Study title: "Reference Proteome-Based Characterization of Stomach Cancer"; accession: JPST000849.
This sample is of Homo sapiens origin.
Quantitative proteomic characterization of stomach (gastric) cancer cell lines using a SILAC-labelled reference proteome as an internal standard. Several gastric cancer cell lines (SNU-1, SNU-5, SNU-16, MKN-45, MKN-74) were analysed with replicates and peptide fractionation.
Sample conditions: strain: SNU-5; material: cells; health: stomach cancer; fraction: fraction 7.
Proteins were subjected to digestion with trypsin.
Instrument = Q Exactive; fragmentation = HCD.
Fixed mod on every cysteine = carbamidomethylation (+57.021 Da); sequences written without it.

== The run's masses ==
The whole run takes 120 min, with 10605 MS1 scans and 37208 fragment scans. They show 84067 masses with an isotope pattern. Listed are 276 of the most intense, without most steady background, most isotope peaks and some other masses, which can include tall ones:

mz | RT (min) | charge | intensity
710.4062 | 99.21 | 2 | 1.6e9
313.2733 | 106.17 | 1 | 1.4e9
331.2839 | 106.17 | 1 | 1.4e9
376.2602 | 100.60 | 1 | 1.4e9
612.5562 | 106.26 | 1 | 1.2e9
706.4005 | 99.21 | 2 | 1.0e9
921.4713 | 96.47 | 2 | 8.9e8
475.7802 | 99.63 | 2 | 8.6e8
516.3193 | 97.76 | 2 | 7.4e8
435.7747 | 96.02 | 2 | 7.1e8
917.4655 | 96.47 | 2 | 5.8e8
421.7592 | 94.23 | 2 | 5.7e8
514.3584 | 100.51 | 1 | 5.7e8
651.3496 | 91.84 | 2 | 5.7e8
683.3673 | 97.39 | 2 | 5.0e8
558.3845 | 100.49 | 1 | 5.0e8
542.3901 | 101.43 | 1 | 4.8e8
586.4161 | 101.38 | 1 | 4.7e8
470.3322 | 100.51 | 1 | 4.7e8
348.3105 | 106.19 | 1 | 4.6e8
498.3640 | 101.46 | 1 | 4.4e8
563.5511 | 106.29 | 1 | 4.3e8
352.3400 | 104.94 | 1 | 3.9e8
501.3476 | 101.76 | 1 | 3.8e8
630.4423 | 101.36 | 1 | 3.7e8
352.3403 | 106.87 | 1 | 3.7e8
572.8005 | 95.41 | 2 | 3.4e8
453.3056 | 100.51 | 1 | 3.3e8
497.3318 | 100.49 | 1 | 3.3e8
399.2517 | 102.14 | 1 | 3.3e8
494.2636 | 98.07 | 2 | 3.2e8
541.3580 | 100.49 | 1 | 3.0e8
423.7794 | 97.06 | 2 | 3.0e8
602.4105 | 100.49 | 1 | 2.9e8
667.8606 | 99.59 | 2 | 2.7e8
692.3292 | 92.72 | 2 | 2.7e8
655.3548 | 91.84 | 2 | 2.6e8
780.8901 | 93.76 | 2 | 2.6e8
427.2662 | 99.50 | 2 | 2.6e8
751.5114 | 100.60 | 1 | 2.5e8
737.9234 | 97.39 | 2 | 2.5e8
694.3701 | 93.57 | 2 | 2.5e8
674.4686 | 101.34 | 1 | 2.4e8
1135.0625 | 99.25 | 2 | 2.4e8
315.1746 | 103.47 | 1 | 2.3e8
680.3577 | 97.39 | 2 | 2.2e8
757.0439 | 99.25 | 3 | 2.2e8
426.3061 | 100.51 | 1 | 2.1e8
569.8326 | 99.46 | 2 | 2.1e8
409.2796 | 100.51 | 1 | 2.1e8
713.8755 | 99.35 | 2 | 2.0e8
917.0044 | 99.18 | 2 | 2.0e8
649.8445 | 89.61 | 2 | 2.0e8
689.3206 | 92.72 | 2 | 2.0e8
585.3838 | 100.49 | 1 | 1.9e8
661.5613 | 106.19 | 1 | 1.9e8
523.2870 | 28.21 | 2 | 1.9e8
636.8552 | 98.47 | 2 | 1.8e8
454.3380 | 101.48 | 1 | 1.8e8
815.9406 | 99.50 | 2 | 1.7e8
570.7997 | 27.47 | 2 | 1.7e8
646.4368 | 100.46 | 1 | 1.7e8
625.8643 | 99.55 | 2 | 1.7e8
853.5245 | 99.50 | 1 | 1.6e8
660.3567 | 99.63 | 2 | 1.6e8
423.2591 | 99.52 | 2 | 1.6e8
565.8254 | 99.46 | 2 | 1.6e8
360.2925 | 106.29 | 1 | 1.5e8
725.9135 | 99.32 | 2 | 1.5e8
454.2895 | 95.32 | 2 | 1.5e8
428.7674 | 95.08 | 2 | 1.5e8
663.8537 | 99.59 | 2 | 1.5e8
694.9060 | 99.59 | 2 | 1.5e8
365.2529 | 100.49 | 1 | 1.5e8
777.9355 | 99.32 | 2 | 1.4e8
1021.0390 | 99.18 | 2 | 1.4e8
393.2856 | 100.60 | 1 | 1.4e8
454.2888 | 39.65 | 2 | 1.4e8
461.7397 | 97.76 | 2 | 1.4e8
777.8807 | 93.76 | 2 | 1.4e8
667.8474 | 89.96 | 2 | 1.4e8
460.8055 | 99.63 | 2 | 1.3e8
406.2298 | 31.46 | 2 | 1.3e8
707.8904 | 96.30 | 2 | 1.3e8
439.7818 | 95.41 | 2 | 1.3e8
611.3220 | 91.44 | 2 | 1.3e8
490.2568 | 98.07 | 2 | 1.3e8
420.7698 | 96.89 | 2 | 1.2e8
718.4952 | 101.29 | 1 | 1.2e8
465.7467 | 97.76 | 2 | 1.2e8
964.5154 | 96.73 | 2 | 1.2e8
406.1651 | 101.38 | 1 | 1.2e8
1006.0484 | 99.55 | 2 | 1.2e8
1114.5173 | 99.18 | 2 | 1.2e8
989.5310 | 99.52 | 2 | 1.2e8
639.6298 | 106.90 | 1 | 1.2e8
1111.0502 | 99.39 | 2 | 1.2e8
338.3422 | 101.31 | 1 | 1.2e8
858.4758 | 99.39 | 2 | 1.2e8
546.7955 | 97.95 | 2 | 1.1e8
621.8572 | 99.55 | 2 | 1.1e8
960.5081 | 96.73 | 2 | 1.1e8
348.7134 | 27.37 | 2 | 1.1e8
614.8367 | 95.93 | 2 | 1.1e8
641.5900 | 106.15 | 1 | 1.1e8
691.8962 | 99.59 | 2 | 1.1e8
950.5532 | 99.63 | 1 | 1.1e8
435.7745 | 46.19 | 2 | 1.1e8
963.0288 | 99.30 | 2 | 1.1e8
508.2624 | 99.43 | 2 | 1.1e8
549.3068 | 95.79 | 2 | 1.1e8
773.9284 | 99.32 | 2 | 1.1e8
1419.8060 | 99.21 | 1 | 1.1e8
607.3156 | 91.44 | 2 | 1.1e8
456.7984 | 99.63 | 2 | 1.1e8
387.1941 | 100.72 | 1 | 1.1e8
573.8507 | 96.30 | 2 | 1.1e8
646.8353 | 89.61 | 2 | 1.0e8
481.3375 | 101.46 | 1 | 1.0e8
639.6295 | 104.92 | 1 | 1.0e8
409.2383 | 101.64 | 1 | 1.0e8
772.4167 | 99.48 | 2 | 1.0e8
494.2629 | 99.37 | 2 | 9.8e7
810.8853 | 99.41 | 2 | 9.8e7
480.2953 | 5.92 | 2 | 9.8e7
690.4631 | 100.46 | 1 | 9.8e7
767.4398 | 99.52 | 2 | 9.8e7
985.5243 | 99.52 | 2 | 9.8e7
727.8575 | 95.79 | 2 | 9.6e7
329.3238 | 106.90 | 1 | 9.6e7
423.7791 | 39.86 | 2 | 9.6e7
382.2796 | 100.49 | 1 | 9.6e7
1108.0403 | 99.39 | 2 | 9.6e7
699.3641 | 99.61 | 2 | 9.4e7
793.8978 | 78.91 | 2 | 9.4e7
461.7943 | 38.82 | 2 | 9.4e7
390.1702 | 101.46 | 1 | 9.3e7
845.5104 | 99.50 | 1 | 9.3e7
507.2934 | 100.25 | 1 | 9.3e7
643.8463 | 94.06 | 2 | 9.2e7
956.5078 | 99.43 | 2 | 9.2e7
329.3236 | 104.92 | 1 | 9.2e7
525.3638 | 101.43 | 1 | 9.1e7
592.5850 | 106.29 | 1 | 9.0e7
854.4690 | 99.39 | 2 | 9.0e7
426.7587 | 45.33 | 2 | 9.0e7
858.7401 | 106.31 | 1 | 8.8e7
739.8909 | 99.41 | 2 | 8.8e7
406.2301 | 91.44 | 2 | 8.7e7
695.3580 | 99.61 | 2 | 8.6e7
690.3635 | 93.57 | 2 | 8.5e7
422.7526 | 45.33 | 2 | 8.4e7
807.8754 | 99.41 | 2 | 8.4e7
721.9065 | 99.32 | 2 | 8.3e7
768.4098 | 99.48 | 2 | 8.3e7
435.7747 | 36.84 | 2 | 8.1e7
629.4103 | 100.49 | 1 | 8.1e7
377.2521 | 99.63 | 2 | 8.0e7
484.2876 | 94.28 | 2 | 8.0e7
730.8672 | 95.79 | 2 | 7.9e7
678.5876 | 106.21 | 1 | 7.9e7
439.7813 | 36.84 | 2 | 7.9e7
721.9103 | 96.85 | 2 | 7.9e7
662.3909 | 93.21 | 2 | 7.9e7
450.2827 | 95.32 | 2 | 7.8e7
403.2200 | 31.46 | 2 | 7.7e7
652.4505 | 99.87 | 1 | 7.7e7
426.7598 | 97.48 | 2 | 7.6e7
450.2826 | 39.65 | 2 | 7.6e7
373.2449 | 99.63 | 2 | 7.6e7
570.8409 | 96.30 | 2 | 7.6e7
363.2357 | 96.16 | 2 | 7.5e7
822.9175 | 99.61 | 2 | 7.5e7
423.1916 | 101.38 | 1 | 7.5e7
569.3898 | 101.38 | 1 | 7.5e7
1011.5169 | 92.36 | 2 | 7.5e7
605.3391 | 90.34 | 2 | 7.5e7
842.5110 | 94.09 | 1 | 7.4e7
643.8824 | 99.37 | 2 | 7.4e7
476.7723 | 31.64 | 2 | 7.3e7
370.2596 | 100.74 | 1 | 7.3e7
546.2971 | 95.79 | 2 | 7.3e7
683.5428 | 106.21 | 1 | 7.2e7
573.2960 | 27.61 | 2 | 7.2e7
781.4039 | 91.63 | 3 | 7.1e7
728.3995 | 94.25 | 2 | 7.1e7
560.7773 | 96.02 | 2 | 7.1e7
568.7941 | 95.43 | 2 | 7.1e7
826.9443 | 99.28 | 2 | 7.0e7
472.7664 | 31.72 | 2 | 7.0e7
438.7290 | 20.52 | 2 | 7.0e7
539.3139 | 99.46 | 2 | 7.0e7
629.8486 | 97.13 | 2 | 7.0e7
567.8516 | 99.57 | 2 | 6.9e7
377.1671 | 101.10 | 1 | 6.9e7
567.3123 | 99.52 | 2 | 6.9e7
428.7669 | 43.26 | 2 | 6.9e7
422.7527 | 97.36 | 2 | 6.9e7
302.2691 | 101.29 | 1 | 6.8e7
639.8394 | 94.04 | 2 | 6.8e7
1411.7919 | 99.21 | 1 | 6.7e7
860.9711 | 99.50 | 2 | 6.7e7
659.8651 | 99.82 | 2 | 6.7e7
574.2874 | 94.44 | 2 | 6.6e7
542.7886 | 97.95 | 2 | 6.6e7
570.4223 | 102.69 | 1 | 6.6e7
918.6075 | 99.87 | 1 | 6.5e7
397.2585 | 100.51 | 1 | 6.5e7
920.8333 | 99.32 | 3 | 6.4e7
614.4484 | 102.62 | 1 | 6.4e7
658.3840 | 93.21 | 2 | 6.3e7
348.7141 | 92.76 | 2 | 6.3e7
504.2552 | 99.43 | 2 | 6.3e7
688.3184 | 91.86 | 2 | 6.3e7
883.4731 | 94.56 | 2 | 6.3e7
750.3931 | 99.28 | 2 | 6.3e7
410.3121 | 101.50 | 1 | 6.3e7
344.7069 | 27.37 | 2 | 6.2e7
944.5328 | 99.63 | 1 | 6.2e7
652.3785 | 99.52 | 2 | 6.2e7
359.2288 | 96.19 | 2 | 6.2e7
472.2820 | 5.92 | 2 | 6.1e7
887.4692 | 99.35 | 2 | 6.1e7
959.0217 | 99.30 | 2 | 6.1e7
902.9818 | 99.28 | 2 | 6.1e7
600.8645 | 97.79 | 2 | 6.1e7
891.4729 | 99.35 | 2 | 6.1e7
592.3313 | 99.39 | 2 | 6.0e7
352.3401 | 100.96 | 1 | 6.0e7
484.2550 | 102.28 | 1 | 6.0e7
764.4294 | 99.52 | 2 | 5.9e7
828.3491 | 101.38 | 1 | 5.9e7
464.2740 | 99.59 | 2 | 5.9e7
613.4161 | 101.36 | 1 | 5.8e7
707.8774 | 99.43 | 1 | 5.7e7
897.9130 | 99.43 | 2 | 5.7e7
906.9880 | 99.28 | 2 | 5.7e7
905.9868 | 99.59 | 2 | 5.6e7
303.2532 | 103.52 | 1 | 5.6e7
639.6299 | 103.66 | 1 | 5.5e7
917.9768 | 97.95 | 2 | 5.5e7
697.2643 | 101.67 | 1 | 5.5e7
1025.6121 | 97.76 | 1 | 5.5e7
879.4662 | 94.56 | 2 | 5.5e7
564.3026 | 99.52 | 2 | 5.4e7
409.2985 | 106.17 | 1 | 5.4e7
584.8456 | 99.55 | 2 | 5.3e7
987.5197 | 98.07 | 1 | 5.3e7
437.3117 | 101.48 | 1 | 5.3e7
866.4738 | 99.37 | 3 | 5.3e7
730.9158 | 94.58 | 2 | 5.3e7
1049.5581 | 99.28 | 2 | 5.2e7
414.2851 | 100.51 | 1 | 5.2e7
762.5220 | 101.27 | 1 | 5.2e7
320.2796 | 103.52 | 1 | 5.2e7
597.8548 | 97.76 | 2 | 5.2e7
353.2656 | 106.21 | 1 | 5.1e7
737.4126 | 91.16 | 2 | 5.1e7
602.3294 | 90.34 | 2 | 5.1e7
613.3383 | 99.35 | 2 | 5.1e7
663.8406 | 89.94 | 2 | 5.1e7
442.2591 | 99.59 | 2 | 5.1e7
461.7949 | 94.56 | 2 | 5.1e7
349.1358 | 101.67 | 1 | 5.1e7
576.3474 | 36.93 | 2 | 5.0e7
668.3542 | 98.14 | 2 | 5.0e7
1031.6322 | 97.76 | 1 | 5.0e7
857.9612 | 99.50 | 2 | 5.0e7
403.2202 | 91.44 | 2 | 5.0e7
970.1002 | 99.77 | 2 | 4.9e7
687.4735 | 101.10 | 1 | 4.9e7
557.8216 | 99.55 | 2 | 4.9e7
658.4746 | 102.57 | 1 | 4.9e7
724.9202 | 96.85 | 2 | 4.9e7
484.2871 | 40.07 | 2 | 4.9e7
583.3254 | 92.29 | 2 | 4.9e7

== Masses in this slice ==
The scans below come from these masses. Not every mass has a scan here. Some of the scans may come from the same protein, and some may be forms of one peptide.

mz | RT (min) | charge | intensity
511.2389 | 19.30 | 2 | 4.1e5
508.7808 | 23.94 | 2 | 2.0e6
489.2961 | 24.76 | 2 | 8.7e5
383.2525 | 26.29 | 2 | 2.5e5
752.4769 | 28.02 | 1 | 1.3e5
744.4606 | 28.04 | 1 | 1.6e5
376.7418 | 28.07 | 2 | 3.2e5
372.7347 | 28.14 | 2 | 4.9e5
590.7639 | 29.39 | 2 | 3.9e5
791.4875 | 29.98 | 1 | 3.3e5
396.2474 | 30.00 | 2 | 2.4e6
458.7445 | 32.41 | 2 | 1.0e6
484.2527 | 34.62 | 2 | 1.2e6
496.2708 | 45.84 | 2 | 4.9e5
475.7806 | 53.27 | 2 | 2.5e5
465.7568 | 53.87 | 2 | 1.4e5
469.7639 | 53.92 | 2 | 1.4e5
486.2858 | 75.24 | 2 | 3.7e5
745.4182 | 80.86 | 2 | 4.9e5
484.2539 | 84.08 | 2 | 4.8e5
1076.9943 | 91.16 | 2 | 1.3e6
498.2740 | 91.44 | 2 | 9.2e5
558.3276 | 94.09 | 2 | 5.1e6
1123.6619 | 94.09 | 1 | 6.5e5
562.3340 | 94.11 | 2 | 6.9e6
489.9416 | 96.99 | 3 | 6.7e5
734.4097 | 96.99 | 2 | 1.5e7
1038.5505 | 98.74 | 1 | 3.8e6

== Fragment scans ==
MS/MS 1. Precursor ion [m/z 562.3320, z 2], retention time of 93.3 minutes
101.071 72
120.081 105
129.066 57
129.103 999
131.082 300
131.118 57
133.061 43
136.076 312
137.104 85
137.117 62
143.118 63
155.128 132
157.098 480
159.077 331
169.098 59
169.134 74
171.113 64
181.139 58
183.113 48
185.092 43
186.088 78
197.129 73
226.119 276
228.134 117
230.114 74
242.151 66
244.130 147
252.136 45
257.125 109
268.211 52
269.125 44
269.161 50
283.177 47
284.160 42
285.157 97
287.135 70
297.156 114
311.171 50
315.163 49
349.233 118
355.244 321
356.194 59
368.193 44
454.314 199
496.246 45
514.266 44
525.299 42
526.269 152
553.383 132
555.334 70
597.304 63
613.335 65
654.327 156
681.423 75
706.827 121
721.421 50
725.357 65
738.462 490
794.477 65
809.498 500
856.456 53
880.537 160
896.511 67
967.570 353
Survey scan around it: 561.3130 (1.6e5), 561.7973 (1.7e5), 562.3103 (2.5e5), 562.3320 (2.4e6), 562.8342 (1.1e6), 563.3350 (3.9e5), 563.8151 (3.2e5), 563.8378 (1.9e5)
Candidates:
1) GVSAAGQVVSLK(+8) | confident
Identified fragments: 101.071: Imm-Q, 129.066: int(AG), 129.103: a2, 131.082: int(SA-CO), 137.117: y1-H2O, 155.128: y1, 157.098: b2, 159.077: int(SA), 186.088: int(GQ), 226.119: b3-H2O, 228.134: int(QV), 230.114: int(SAA), 244.130: b3, 257.125: int(AGQ), 268.211: y2, 285.157: int(GQV), 287.135: int(SAAG), 297.156: b4-H2O, 315.163: b4, 355.244: y3, 356.194: int(AGQV), 368.193: b5-H2O, 454.314: y4, 553.383: y5, 738.462: y7, 809.498: y8, 856.456: b10, 880.537: y9, 967.570: y10

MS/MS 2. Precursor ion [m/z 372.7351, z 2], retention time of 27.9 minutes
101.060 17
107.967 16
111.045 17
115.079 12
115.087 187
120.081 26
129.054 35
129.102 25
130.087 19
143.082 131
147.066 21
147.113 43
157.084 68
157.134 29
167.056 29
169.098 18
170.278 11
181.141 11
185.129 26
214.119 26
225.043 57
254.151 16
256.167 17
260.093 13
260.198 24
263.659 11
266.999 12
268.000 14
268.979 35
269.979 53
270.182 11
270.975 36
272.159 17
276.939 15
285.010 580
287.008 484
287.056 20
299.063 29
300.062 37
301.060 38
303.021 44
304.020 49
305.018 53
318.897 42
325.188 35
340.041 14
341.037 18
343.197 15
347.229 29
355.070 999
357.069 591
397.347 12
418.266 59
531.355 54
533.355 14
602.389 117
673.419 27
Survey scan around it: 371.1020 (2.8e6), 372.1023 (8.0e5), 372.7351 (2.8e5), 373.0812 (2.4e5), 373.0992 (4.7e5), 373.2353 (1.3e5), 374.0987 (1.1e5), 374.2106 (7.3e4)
Candidates:
1) AAALASLK | confident
Identified fragments: 115.087: a2, 129.102: y1-H2O, 130.087: y1-NH3, 143.082: b2, 147.113: y1, 214.119: b3, 260.198: y2, 347.229: y3, 418.266: y4, 531.355: y5, 602.389: y6, 673.419: y7

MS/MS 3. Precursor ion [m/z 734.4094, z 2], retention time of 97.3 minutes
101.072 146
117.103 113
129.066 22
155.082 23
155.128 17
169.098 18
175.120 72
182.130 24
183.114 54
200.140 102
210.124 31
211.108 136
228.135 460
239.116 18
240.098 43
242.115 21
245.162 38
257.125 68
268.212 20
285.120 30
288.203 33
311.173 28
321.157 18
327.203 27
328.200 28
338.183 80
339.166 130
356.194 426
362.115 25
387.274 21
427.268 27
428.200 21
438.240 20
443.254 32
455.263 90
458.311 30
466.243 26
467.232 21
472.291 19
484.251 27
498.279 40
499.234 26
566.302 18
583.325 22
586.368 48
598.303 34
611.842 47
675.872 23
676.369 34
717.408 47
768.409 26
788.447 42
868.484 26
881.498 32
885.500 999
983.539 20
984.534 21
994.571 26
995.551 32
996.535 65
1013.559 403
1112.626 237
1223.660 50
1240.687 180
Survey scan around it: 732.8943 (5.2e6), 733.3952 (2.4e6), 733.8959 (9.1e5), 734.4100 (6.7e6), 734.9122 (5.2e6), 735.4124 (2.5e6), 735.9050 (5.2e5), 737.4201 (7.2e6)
Candidates:
1) VQQVQPAMQAVIR | confident
Identified fragments: 101.072: Imm-Q, 169.098: int(PA), 175.120: y1, 200.140: a2, 210.124: b2-H2O, 211.108: b2-NH3, 228.135: b2, 257.125: int(QQ), 288.203: y2, 328.200: a3, 338.183: b3-H2O, 339.166: b3-NH3, 356.194: b3, 387.274: y3, 427.268: a4, 428.200: int(QPAM), 438.240: b4-NH3, 443.254: y8²⁺, 455.263: b4, 458.311: y4, 484.251: int(QQVQ), 499.234: int(PAMQA), 583.325: b5, 586.368: y5, 598.303: int(PAMQAV), 676.369: y12-NH3²⁺, 717.408: y6, 788.447: y7, 885.500: y8, 996.535: y9-NH3, 1013.559: y9, 1112.626: y10, 1223.660: y11-NH3, 1240.687: y11

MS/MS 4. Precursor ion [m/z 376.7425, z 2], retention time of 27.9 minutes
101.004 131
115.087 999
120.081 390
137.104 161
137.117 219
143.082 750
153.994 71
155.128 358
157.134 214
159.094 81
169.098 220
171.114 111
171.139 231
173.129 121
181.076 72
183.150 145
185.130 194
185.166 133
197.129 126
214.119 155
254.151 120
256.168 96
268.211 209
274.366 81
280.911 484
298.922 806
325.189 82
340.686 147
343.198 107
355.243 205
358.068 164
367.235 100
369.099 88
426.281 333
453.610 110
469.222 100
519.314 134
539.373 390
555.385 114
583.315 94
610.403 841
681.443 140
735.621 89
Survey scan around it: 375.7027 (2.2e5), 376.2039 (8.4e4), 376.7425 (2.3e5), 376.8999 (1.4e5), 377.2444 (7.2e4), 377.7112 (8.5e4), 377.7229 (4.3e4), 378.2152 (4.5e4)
Against scan 2, this peptide measures about 8.01 Da heavier. Recurring here: that scan's b2 and b3. Shifted by that mass: that scan's y1 to 155.128, y2 to 268.211, y3 to 355.243, y4 to 426.281, y6 to 610.403.
Candidates:
1) AAALASLK(+8) | confident
Identified fragments: 115.087: a2, 137.117: y1-H2O, 143.082: b2, 155.128: y1, 157.134: int(AL-CO), 185.130: int(AL), 214.119: b3, 256.168: int(AAL), 268.211: y2, 343.198: int(ALAS), 355.243: y3, 426.281: y4, 610.403: y6, 681.443: y7

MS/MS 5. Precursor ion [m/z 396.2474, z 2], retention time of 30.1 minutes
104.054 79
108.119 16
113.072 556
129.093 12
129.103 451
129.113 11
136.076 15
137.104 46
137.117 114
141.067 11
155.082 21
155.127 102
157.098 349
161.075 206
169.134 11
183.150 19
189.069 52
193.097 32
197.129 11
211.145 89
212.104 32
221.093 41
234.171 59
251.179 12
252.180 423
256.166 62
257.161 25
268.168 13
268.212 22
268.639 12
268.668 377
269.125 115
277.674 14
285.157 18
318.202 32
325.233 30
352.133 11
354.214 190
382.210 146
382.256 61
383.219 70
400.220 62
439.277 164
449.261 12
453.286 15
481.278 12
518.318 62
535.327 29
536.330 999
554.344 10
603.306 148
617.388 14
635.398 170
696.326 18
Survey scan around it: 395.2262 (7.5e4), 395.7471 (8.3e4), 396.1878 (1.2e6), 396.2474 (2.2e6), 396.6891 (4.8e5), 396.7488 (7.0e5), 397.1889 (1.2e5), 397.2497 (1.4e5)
Candidates:
1) GVVPGGGLK(+8) | confident
Identified fragments: 129.103: a2, 137.117: y1-H2O, 155.082: int(PG), 155.127: y1, 157.098: b2, 169.134: int(VP-CO), 197.129: int(VP), 212.104: int(PGG), 256.166: b3, 268.212: y2, 268.668: y6²⁺, 269.125: int(PGGG), 285.157: int(GGGL), 318.202: y7²⁺, 325.233: y3, 382.210: int(PGGGL), 382.256: y4, 439.277: y5, 536.330: y6, 635.398: y7

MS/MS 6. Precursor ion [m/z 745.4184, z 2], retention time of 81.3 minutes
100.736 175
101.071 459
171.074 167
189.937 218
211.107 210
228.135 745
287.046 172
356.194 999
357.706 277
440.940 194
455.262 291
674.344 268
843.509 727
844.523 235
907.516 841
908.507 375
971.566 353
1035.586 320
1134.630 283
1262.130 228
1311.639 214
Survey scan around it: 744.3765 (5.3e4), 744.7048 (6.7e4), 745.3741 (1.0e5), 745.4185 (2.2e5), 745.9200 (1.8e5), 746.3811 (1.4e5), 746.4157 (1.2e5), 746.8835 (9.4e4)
Relative to scan 3, the neutral mass is about 22.02 Da heavier. Recurring here: scan 3's b2, b3 and b4. Shifted by that mass: that scan's y8 to 907.516.
Candidates:
1) VQQVQPAM(ox)QAVIR(+6) | probable
Identified fragments: 101.071: Imm-Q, 211.107: b2-NH3, 228.135: b2, 356.194: b3, 455.262: b4, 907.516: y8

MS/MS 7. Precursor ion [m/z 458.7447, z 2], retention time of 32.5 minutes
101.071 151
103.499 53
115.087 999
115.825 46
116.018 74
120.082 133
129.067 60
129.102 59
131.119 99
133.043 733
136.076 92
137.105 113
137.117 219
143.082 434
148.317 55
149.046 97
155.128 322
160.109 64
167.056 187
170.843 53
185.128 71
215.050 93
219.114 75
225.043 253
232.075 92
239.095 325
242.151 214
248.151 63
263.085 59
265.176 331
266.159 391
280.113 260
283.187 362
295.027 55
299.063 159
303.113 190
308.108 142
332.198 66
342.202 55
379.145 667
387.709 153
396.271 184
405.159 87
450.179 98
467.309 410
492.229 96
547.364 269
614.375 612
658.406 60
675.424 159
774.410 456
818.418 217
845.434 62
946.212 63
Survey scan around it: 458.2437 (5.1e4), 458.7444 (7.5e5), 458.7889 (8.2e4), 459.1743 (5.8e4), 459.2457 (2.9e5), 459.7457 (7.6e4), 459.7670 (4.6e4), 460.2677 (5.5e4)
Candidates:
1) AACFAIQK(+8) | confident
Identified fragments: 101.071: Imm-Q, 115.087: a2, 120.082: Imm-F, 133.043: Imm-C(cam), 137.117: y1-H2O, 143.082: b2, 155.128: y1, 185.128: int(AI), 219.114: int(FA), 232.075: int(AC), 242.151: int(IQ), 265.176: y2-H2O, 266.159: y2-NH3, 280.113: int(CF-CO), 283.187: y2, 303.113: b3, 308.108: int(CF), 332.198: int(FAI), 379.145: int(ACF), 387.709: y6²⁺, 396.271: y3, 450.179: b4, 467.309: y4, 492.229: int(CFAI), 614.375: y5, 774.410: y6

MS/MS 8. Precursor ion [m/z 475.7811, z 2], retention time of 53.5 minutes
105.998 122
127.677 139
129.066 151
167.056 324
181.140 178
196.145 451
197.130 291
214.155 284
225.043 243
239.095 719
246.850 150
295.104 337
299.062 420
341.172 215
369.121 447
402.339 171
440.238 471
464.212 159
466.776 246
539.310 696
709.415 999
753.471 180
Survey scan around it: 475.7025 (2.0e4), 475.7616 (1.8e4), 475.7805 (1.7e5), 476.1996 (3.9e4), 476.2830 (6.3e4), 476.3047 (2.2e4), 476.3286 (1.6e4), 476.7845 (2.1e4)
Candidates:
1) QLGLVVCR(+6) | confident
Identified fragments: 181.140: y1, 214.155: a2, 341.172: y2, 440.238: y3, 466.776: p-H2O²⁺, 539.310: y4, 709.415: y6

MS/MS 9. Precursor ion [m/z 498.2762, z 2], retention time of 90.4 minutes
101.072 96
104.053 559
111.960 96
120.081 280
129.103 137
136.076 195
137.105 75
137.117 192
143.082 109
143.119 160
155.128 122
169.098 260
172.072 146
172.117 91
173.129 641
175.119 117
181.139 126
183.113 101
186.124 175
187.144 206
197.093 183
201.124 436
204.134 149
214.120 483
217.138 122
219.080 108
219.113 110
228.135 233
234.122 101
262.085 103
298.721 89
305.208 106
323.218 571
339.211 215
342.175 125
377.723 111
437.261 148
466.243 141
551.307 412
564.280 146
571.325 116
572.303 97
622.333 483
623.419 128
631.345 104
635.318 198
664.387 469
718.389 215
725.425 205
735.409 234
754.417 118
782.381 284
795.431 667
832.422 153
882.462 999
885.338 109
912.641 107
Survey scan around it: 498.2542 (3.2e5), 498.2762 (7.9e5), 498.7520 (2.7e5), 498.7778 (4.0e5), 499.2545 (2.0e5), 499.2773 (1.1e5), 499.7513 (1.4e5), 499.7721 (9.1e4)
Candidates:
1) ISMINNPAK(+8) | confident
Identified fragments: 104.053: Imm-M, 137.117: y1-H2O, 155.128: y1, 169.098: int(PA), 173.129: a2, 183.113: b2-H2O, 201.124: b2, 219.080: int(SM), 228.135: int(IN), 305.208: y3-H2O, 323.218: y3, 437.261: y4, 551.307: y5, 664.387: y6, 795.431: y7, 882.462: y8

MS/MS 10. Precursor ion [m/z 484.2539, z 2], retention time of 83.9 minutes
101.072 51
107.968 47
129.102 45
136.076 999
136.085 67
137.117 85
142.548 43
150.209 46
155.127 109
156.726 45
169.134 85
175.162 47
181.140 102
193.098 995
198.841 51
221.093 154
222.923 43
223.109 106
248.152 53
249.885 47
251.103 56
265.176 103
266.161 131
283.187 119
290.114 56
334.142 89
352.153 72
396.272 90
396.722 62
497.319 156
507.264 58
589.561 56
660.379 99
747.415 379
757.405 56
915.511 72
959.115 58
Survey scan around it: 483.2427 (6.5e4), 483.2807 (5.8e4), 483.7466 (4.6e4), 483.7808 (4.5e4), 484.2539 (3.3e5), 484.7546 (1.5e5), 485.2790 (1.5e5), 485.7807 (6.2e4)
Candidates:
1) GYSYTLQK(+8) | confident
Identified fragments: 101.072: Imm-Q, 136.076: Imm-Y, 137.117: y1-H2O, 155.127: y1, 193.098: a2, 221.093: b2, 223.109: int(YS-CO), 251.103: int(YS), 265.176: y2-H2O, 266.161: y2-NH3, 283.187: y2, 290.114: b3-H2O, 334.142: int(SYT-H2O), 352.153: int(SYT), 396.272: y3, 497.319: y4, 660.379: y5, 747.415: y6

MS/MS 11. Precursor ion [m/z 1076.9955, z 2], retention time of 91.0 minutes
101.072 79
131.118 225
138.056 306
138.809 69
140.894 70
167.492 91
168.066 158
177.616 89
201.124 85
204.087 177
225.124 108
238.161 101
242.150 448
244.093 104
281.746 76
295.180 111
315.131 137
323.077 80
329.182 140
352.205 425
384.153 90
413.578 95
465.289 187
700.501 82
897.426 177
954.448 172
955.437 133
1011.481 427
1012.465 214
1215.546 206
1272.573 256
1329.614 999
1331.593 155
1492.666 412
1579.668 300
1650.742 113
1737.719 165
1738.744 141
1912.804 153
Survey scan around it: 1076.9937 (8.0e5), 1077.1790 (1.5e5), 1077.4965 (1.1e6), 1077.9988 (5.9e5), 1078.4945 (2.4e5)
Candidates:
1) LQSSSASYGGGFGGGSCQLGGGR(+6) | confident
Identified fragments: 101.072: Imm-Q, 225.124: b2-NH3, 238.161: y2, 242.150: b2, 295.180: y3, 329.182: b3, 352.205: y4, 465.289: y5, 897.426: y9, 954.448: y10, 1011.481: y11, 1215.546: y13, 1272.573: y14, 1329.614: y15, 1492.666: y16, 1650.742: y18

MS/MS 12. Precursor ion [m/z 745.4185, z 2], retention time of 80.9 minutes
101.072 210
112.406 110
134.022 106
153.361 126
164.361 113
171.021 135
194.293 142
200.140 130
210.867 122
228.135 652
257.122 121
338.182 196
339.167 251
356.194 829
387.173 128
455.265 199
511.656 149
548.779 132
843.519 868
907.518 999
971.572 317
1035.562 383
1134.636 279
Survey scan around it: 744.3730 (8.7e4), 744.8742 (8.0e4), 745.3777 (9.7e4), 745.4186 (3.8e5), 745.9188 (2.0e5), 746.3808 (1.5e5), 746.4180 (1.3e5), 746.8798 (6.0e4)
Same precursor as scan 6 and at about the same time. Recurring here: scan 6's b2, b3, b4 and y8.
Candidates:
1) VQQVQPAM(ox)QAVIR(+6) | probable
Identified fragments: 101.072: Imm-Q, 200.140: a2, 228.135: b2, 338.182: b3-H2O, 339.167: b3-NH3, 356.194: b3, 455.265: b4, 843.519: y8-CH4SO, 907.518: y8, 971.572: y9-CH4SO, 1035.562: y9, 1134.636: y10

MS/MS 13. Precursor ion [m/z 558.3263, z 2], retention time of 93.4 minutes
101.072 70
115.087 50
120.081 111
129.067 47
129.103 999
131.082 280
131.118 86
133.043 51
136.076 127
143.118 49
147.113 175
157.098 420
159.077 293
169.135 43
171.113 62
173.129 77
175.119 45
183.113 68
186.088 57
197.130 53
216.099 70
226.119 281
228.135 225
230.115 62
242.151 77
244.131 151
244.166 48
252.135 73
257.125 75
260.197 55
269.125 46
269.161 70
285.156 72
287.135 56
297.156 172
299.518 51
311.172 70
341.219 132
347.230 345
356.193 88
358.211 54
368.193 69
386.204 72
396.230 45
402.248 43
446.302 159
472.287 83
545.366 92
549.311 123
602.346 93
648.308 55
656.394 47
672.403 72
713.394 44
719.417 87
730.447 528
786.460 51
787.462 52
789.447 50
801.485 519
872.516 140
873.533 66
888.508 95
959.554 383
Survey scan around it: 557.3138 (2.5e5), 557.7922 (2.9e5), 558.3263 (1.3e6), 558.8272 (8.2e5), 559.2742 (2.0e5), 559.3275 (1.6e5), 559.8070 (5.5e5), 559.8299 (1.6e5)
Against scan 1, the neutral mass is about 8.01 Da lighter. Recurring here: scan 1's b2 and b3. Moved by the same mass: that scan's y1 to 147.113, y2 to 260.197, y3 to 347.230, y4 to 446.302, y5 to 545.366.
Candidates:
1) GVSAAGQVVSLK | confident
Identified fragments: 101.072: Imm-Q, 129.067: int(AG), 129.103: a2, 131.082: int(SA-CO), 147.113: y1, 157.098: b2, 159.077: int(SA), 186.088: int(GQ), 226.119: b3-H2O, 228.135: int(QV), 230.115: int(SAA), 244.131: b3, 257.125: int(AGQ), 260.197: y2, 285.156: int(GQV), 287.135: int(SAAG), 297.156: b4-H2O, 347.230: y3, 356.193: int(AGQV), 358.211: a5, 368.193: b5-H2O, 386.204: b5, 446.302: y4, 545.366: y5, 656.394: y6-NH3, 730.447: y7, 801.485: y8, 872.516: y9, 959.554: y10

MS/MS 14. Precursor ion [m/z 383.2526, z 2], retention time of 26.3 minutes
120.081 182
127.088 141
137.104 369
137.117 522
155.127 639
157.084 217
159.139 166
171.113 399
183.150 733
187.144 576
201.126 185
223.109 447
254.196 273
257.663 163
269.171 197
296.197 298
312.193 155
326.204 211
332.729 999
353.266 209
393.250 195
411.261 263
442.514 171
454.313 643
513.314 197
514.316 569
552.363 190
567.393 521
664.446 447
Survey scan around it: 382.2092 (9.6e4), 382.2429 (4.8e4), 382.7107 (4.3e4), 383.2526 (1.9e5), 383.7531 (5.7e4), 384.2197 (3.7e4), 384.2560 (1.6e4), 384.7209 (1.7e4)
Candidates:
1) TPITVVK(+8) | confident
Identified fragments: 137.117: y1-H2O, 155.127: y1, 171.113: a2, 201.126: int(TV), 254.196: y2, 312.193: b3, 332.729: y6²⁺, 353.266: y3, 411.261: int(PITV), 454.313: y4, 567.393: y5, 664.446: y6

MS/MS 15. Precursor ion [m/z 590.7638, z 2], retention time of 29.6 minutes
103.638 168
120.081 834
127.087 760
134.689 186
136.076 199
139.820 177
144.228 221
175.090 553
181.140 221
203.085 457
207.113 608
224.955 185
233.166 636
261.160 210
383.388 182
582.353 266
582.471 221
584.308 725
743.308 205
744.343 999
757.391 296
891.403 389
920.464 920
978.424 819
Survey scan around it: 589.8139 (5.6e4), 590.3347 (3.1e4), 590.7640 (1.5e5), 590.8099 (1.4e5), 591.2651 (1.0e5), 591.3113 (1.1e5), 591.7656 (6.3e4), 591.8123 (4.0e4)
Candidates:
1) AMSFCTSQSR(+6) | confident
Identified fragments: 120.081: Imm-F, 175.090: a2, 181.140: y1, 203.085: b2, 584.308: y5, 744.343: y6, 891.403: y7, 978.424: y8

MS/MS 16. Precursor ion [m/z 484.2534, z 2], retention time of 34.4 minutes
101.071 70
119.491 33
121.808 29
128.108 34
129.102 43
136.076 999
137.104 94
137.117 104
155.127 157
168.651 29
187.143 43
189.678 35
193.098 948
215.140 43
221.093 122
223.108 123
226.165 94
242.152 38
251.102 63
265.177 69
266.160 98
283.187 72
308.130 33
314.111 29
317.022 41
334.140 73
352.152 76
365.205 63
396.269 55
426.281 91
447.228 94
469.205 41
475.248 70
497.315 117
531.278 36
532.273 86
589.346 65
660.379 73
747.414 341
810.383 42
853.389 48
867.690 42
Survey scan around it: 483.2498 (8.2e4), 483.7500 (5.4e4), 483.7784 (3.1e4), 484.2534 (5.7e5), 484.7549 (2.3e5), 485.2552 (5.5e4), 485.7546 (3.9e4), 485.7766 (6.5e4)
Same precursor as scan 10, but 50 min earlier. Recurring here: scan 10's b2, y1, y2, y3, y4, y5 and y6.
Candidates:
1) GYSYTLQK(+8) | confident
Identified fragments: 101.071: Imm-Q, 136.076: Imm-Y, 137.117: y1-H2O, 155.127: y1, 187.143: int(TL-CO), 193.098: a2, 215.140: int(TL), 221.093: b2, 223.108: int(YS-CO), 242.152: int(LQ), 251.102: int(YS), 265.177: y2-H2O, 266.160: y2-NH3, 283.187: y2, 308.130: b3, 334.140: int(SYT-H2O), 352.152: int(SYT), 365.205: y6-H2O²⁺, 396.269: y3, 447.228: y7-NH3²⁺, 475.248: p-H2O²⁺, 497.315: y4, 660.379: y5, 747.414: y6

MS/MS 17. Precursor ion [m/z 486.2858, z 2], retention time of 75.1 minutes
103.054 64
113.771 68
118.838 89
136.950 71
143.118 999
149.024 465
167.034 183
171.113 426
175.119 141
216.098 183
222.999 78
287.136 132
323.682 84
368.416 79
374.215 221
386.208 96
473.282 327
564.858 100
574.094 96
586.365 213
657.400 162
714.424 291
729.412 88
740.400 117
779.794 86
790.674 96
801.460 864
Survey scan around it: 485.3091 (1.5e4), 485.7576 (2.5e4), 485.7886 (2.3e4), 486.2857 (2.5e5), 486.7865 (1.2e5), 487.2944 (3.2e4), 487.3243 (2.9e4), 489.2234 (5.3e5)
Candidates:
1) AVSGAIVAQR | confident
Identified fragments: 143.118: a2, 171.113: b2, 175.119: y1, 216.098: int(SGA), 374.215: y3, 386.208: b5, 473.282: y4, 586.365: y5, 657.400: y6, 714.424: y7, 801.460: y8

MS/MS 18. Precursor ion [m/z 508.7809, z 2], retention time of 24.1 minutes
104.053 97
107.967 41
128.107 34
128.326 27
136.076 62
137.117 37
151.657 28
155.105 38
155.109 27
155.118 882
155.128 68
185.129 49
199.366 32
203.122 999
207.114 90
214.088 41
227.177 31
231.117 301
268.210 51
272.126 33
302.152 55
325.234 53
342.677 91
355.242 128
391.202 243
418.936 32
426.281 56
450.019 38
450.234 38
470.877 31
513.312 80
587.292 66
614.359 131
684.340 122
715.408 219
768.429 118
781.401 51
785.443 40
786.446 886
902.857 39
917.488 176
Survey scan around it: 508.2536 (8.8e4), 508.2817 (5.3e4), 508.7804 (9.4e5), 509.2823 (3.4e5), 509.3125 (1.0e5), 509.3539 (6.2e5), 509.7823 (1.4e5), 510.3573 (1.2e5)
Candidates:
1) VMATTSASLK(+8) | confident
Identified fragments: 104.053: Imm-M, 137.117: y1-H2O, 155.128: y1, 203.122: a2, 231.117: b2, 268.210: y2, 302.152: b3, 355.242: y3, 426.281: y4, 450.234: y9-H2O²⁺, 513.312: y5, 614.359: y6, 715.408: y7, 768.429: y8-H2O, 786.446: y8, 917.488: y9

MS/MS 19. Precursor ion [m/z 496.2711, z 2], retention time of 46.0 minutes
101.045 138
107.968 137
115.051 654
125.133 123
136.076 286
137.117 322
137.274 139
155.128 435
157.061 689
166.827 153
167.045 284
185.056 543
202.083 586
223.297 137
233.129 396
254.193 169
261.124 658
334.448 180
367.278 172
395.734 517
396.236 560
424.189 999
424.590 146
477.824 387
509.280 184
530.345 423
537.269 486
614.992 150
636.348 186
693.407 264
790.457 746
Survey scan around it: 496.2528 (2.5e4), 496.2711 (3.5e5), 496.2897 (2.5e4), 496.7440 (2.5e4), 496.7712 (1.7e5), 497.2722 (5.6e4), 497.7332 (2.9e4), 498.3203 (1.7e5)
Candidates:
1) SNPYYIVK(+8) | confident
Identified fragments: 136.076: Imm-Y, 137.117: y1-H2O, 155.128: y1, 185.056: b2-NH3, 202.083: b2, 254.193: y2, 367.278: y3, 395.734: y6²⁺, 424.189: int(PYY), 530.345: y4, 537.269: int(PYYI), 693.407: y5, 790.457: y6

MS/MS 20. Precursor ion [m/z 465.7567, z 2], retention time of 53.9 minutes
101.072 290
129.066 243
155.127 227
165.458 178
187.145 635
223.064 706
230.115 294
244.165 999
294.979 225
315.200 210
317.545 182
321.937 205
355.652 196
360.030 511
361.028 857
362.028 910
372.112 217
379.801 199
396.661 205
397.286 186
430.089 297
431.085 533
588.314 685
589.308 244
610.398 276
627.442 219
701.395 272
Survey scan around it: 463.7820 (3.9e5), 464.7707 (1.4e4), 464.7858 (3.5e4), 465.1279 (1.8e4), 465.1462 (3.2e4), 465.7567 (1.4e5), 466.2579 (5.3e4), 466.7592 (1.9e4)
Candidates:
1) GATLSWAPK | probable
Identified fragments: 101.072: a2, 129.066: b2, 230.115: b3, 244.165: y2, 315.200: y3, 588.314: y5, 701.395: y6

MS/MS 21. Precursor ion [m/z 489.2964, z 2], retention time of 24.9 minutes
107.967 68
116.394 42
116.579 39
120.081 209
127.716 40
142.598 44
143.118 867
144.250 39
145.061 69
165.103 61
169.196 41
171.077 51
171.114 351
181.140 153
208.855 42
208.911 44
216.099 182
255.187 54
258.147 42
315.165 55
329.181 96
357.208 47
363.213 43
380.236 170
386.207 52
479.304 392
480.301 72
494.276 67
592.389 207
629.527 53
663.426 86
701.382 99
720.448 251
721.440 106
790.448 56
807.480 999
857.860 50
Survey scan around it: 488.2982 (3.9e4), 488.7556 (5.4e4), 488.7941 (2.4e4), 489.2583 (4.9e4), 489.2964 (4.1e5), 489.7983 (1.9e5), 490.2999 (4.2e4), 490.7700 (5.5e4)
Compared with scan 17, this peptide measures about 6.02 Da heavier. Shared peaks include that scan's b2 and b5. Shifted by that mass: scan 17's y1 to 181.140, y3 to 380.236, y4 to 479.304, y5 to 592.389, y6 to 663.426.
Candidates:
1) AVSGAIVAQR(+6) | confident
Identified fragments: 143.118: a2, 145.061: int(SG), 171.114: b2, 181.140: y1, 216.099: int(SGA), 258.147: b3, 315.165: b4, 329.181: int(SGAI), 363.213: y3-NH3, 380.236: y3, 386.207: b5, 479.304: y4, 592.389: y5, 663.426: y6, 720.448: y7, 790.448: y8-NH3, 807.480: y8

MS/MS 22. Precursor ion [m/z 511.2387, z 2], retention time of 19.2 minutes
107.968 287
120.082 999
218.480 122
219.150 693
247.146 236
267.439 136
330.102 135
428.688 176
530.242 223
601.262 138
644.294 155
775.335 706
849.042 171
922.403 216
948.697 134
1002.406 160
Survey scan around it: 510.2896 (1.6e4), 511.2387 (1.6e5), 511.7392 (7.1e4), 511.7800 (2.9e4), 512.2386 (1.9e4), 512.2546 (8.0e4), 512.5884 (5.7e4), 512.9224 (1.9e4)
Candidates:
1) VFMNCQSK(+8) | confident
Identified fragments: 120.082: Imm-F, 219.150: a2, 247.146: b2, 644.294: y5, 775.335: y6, 922.403: y7

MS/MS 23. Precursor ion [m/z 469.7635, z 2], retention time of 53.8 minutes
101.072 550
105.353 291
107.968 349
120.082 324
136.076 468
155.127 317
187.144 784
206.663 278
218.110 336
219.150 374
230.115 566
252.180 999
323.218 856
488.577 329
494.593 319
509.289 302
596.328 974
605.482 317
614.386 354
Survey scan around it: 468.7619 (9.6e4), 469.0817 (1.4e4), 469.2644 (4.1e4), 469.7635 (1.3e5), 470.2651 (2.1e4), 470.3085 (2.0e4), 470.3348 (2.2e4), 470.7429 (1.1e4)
Compared with scan 20, this peptide measures about 8.01 Da heavier. The peaks in common include scan 20's b3. Shifted by that mass: that scan's y2 to 252.180, y3 to 323.218, y5 to 596.328.
Candidates:
1) GATLSWAPK(+8) | confident
Identified fragments: 101.072: a2, 155.127: y1, 230.115: b3, 252.180: y2, 323.218: y3, 596.328: y5

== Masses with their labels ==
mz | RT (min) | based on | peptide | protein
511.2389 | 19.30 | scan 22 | VFMNCQSK(+8) | UGGT1
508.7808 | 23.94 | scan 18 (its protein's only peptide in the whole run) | VMATTSASLK(+8) | CLIP1 (rests on one peptide)
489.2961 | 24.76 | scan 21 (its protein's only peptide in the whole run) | AVSGAIVAQR(+6) | PLEKHA1 (rests on one peptide)
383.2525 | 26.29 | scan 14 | TPITVVK(+8) | GSN
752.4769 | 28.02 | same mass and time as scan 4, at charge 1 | AAALASLK(+8) | SPTLC1
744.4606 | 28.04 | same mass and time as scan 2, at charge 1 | AAALASLK | SPTLC1
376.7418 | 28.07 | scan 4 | AAALASLK(+8) | SPTLC1
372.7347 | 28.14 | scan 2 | AAALASLK | SPTLC1
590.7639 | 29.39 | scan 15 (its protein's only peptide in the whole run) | AMSFCTSQSR(+6) | A2ML1 (rests on one peptide)
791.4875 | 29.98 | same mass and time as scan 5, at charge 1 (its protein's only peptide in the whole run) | GVVPGGGLK(+8) | EIF3J (rests on one peptide)
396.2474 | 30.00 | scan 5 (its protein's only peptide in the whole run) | GVVPGGGLK(+8) | EIF3J (rests on one peptide)
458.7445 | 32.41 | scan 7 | AACFAIQK(+8) | SPTLC1
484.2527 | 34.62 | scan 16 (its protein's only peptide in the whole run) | GYSYTLQK(+8) | PPL (rests on one peptide)
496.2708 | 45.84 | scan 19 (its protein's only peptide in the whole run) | SNPYYIVK(+8) | SMC3 (rests on one peptide)
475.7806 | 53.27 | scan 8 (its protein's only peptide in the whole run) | QLGLVVCR(+6) | LSM7 (rests on one peptide)
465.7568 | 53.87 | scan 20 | GATLSWAPK | ARHGAP27
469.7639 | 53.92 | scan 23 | GATLSWAPK(+8) | ARHGAP27
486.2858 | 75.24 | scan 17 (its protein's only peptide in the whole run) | AVSGAIVAQR | PLEKHA1 (rests on one peptide)
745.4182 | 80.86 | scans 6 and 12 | VQQVQPAM(ox)QAVIR(+6) | NIBAN2
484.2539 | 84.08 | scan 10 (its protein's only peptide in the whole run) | GYSYTLQK(+8) | PPL (rests on one peptide)
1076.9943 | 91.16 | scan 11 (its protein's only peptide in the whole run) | LQSSSASYGGGFGGGSCQLGGGR(+6) | KRT13 (or a close relative), a contaminant (rests on one peptide)
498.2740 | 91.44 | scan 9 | ISMINNPAK(+8) | UGGT1
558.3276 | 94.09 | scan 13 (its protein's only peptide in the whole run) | GVSAAGQVVSLK | PUS1 (rests on one peptide)
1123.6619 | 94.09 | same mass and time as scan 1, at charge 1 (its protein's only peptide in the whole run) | GVSAAGQVVSLK(+8) | PUS1 (rests on one peptide)
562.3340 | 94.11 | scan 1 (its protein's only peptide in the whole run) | GVSAAGQVVSLK(+8) | PUS1 (rests on one peptide)
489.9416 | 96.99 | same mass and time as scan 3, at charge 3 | VQQVQPAMQAVIR | NIBAN2
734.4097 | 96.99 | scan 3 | VQQVQPAMQAVIR | NIBAN2
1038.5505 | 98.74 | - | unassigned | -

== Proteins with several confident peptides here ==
- Scans 2, 4 and 7: 2 peptides of Serine palmitoyltransferase 1 (SPTLC1, O15269). These scans cover residues 119-126 and 190-197 of its 473 residues.
- Scans 9 and 22: 2 peptides of UDP-glucose:glycoprotein glucosyltransferase 1 (UGGT1, Q9NYU2). These scans cover residues 793-801 and 1020-1027 of its 1555 residues.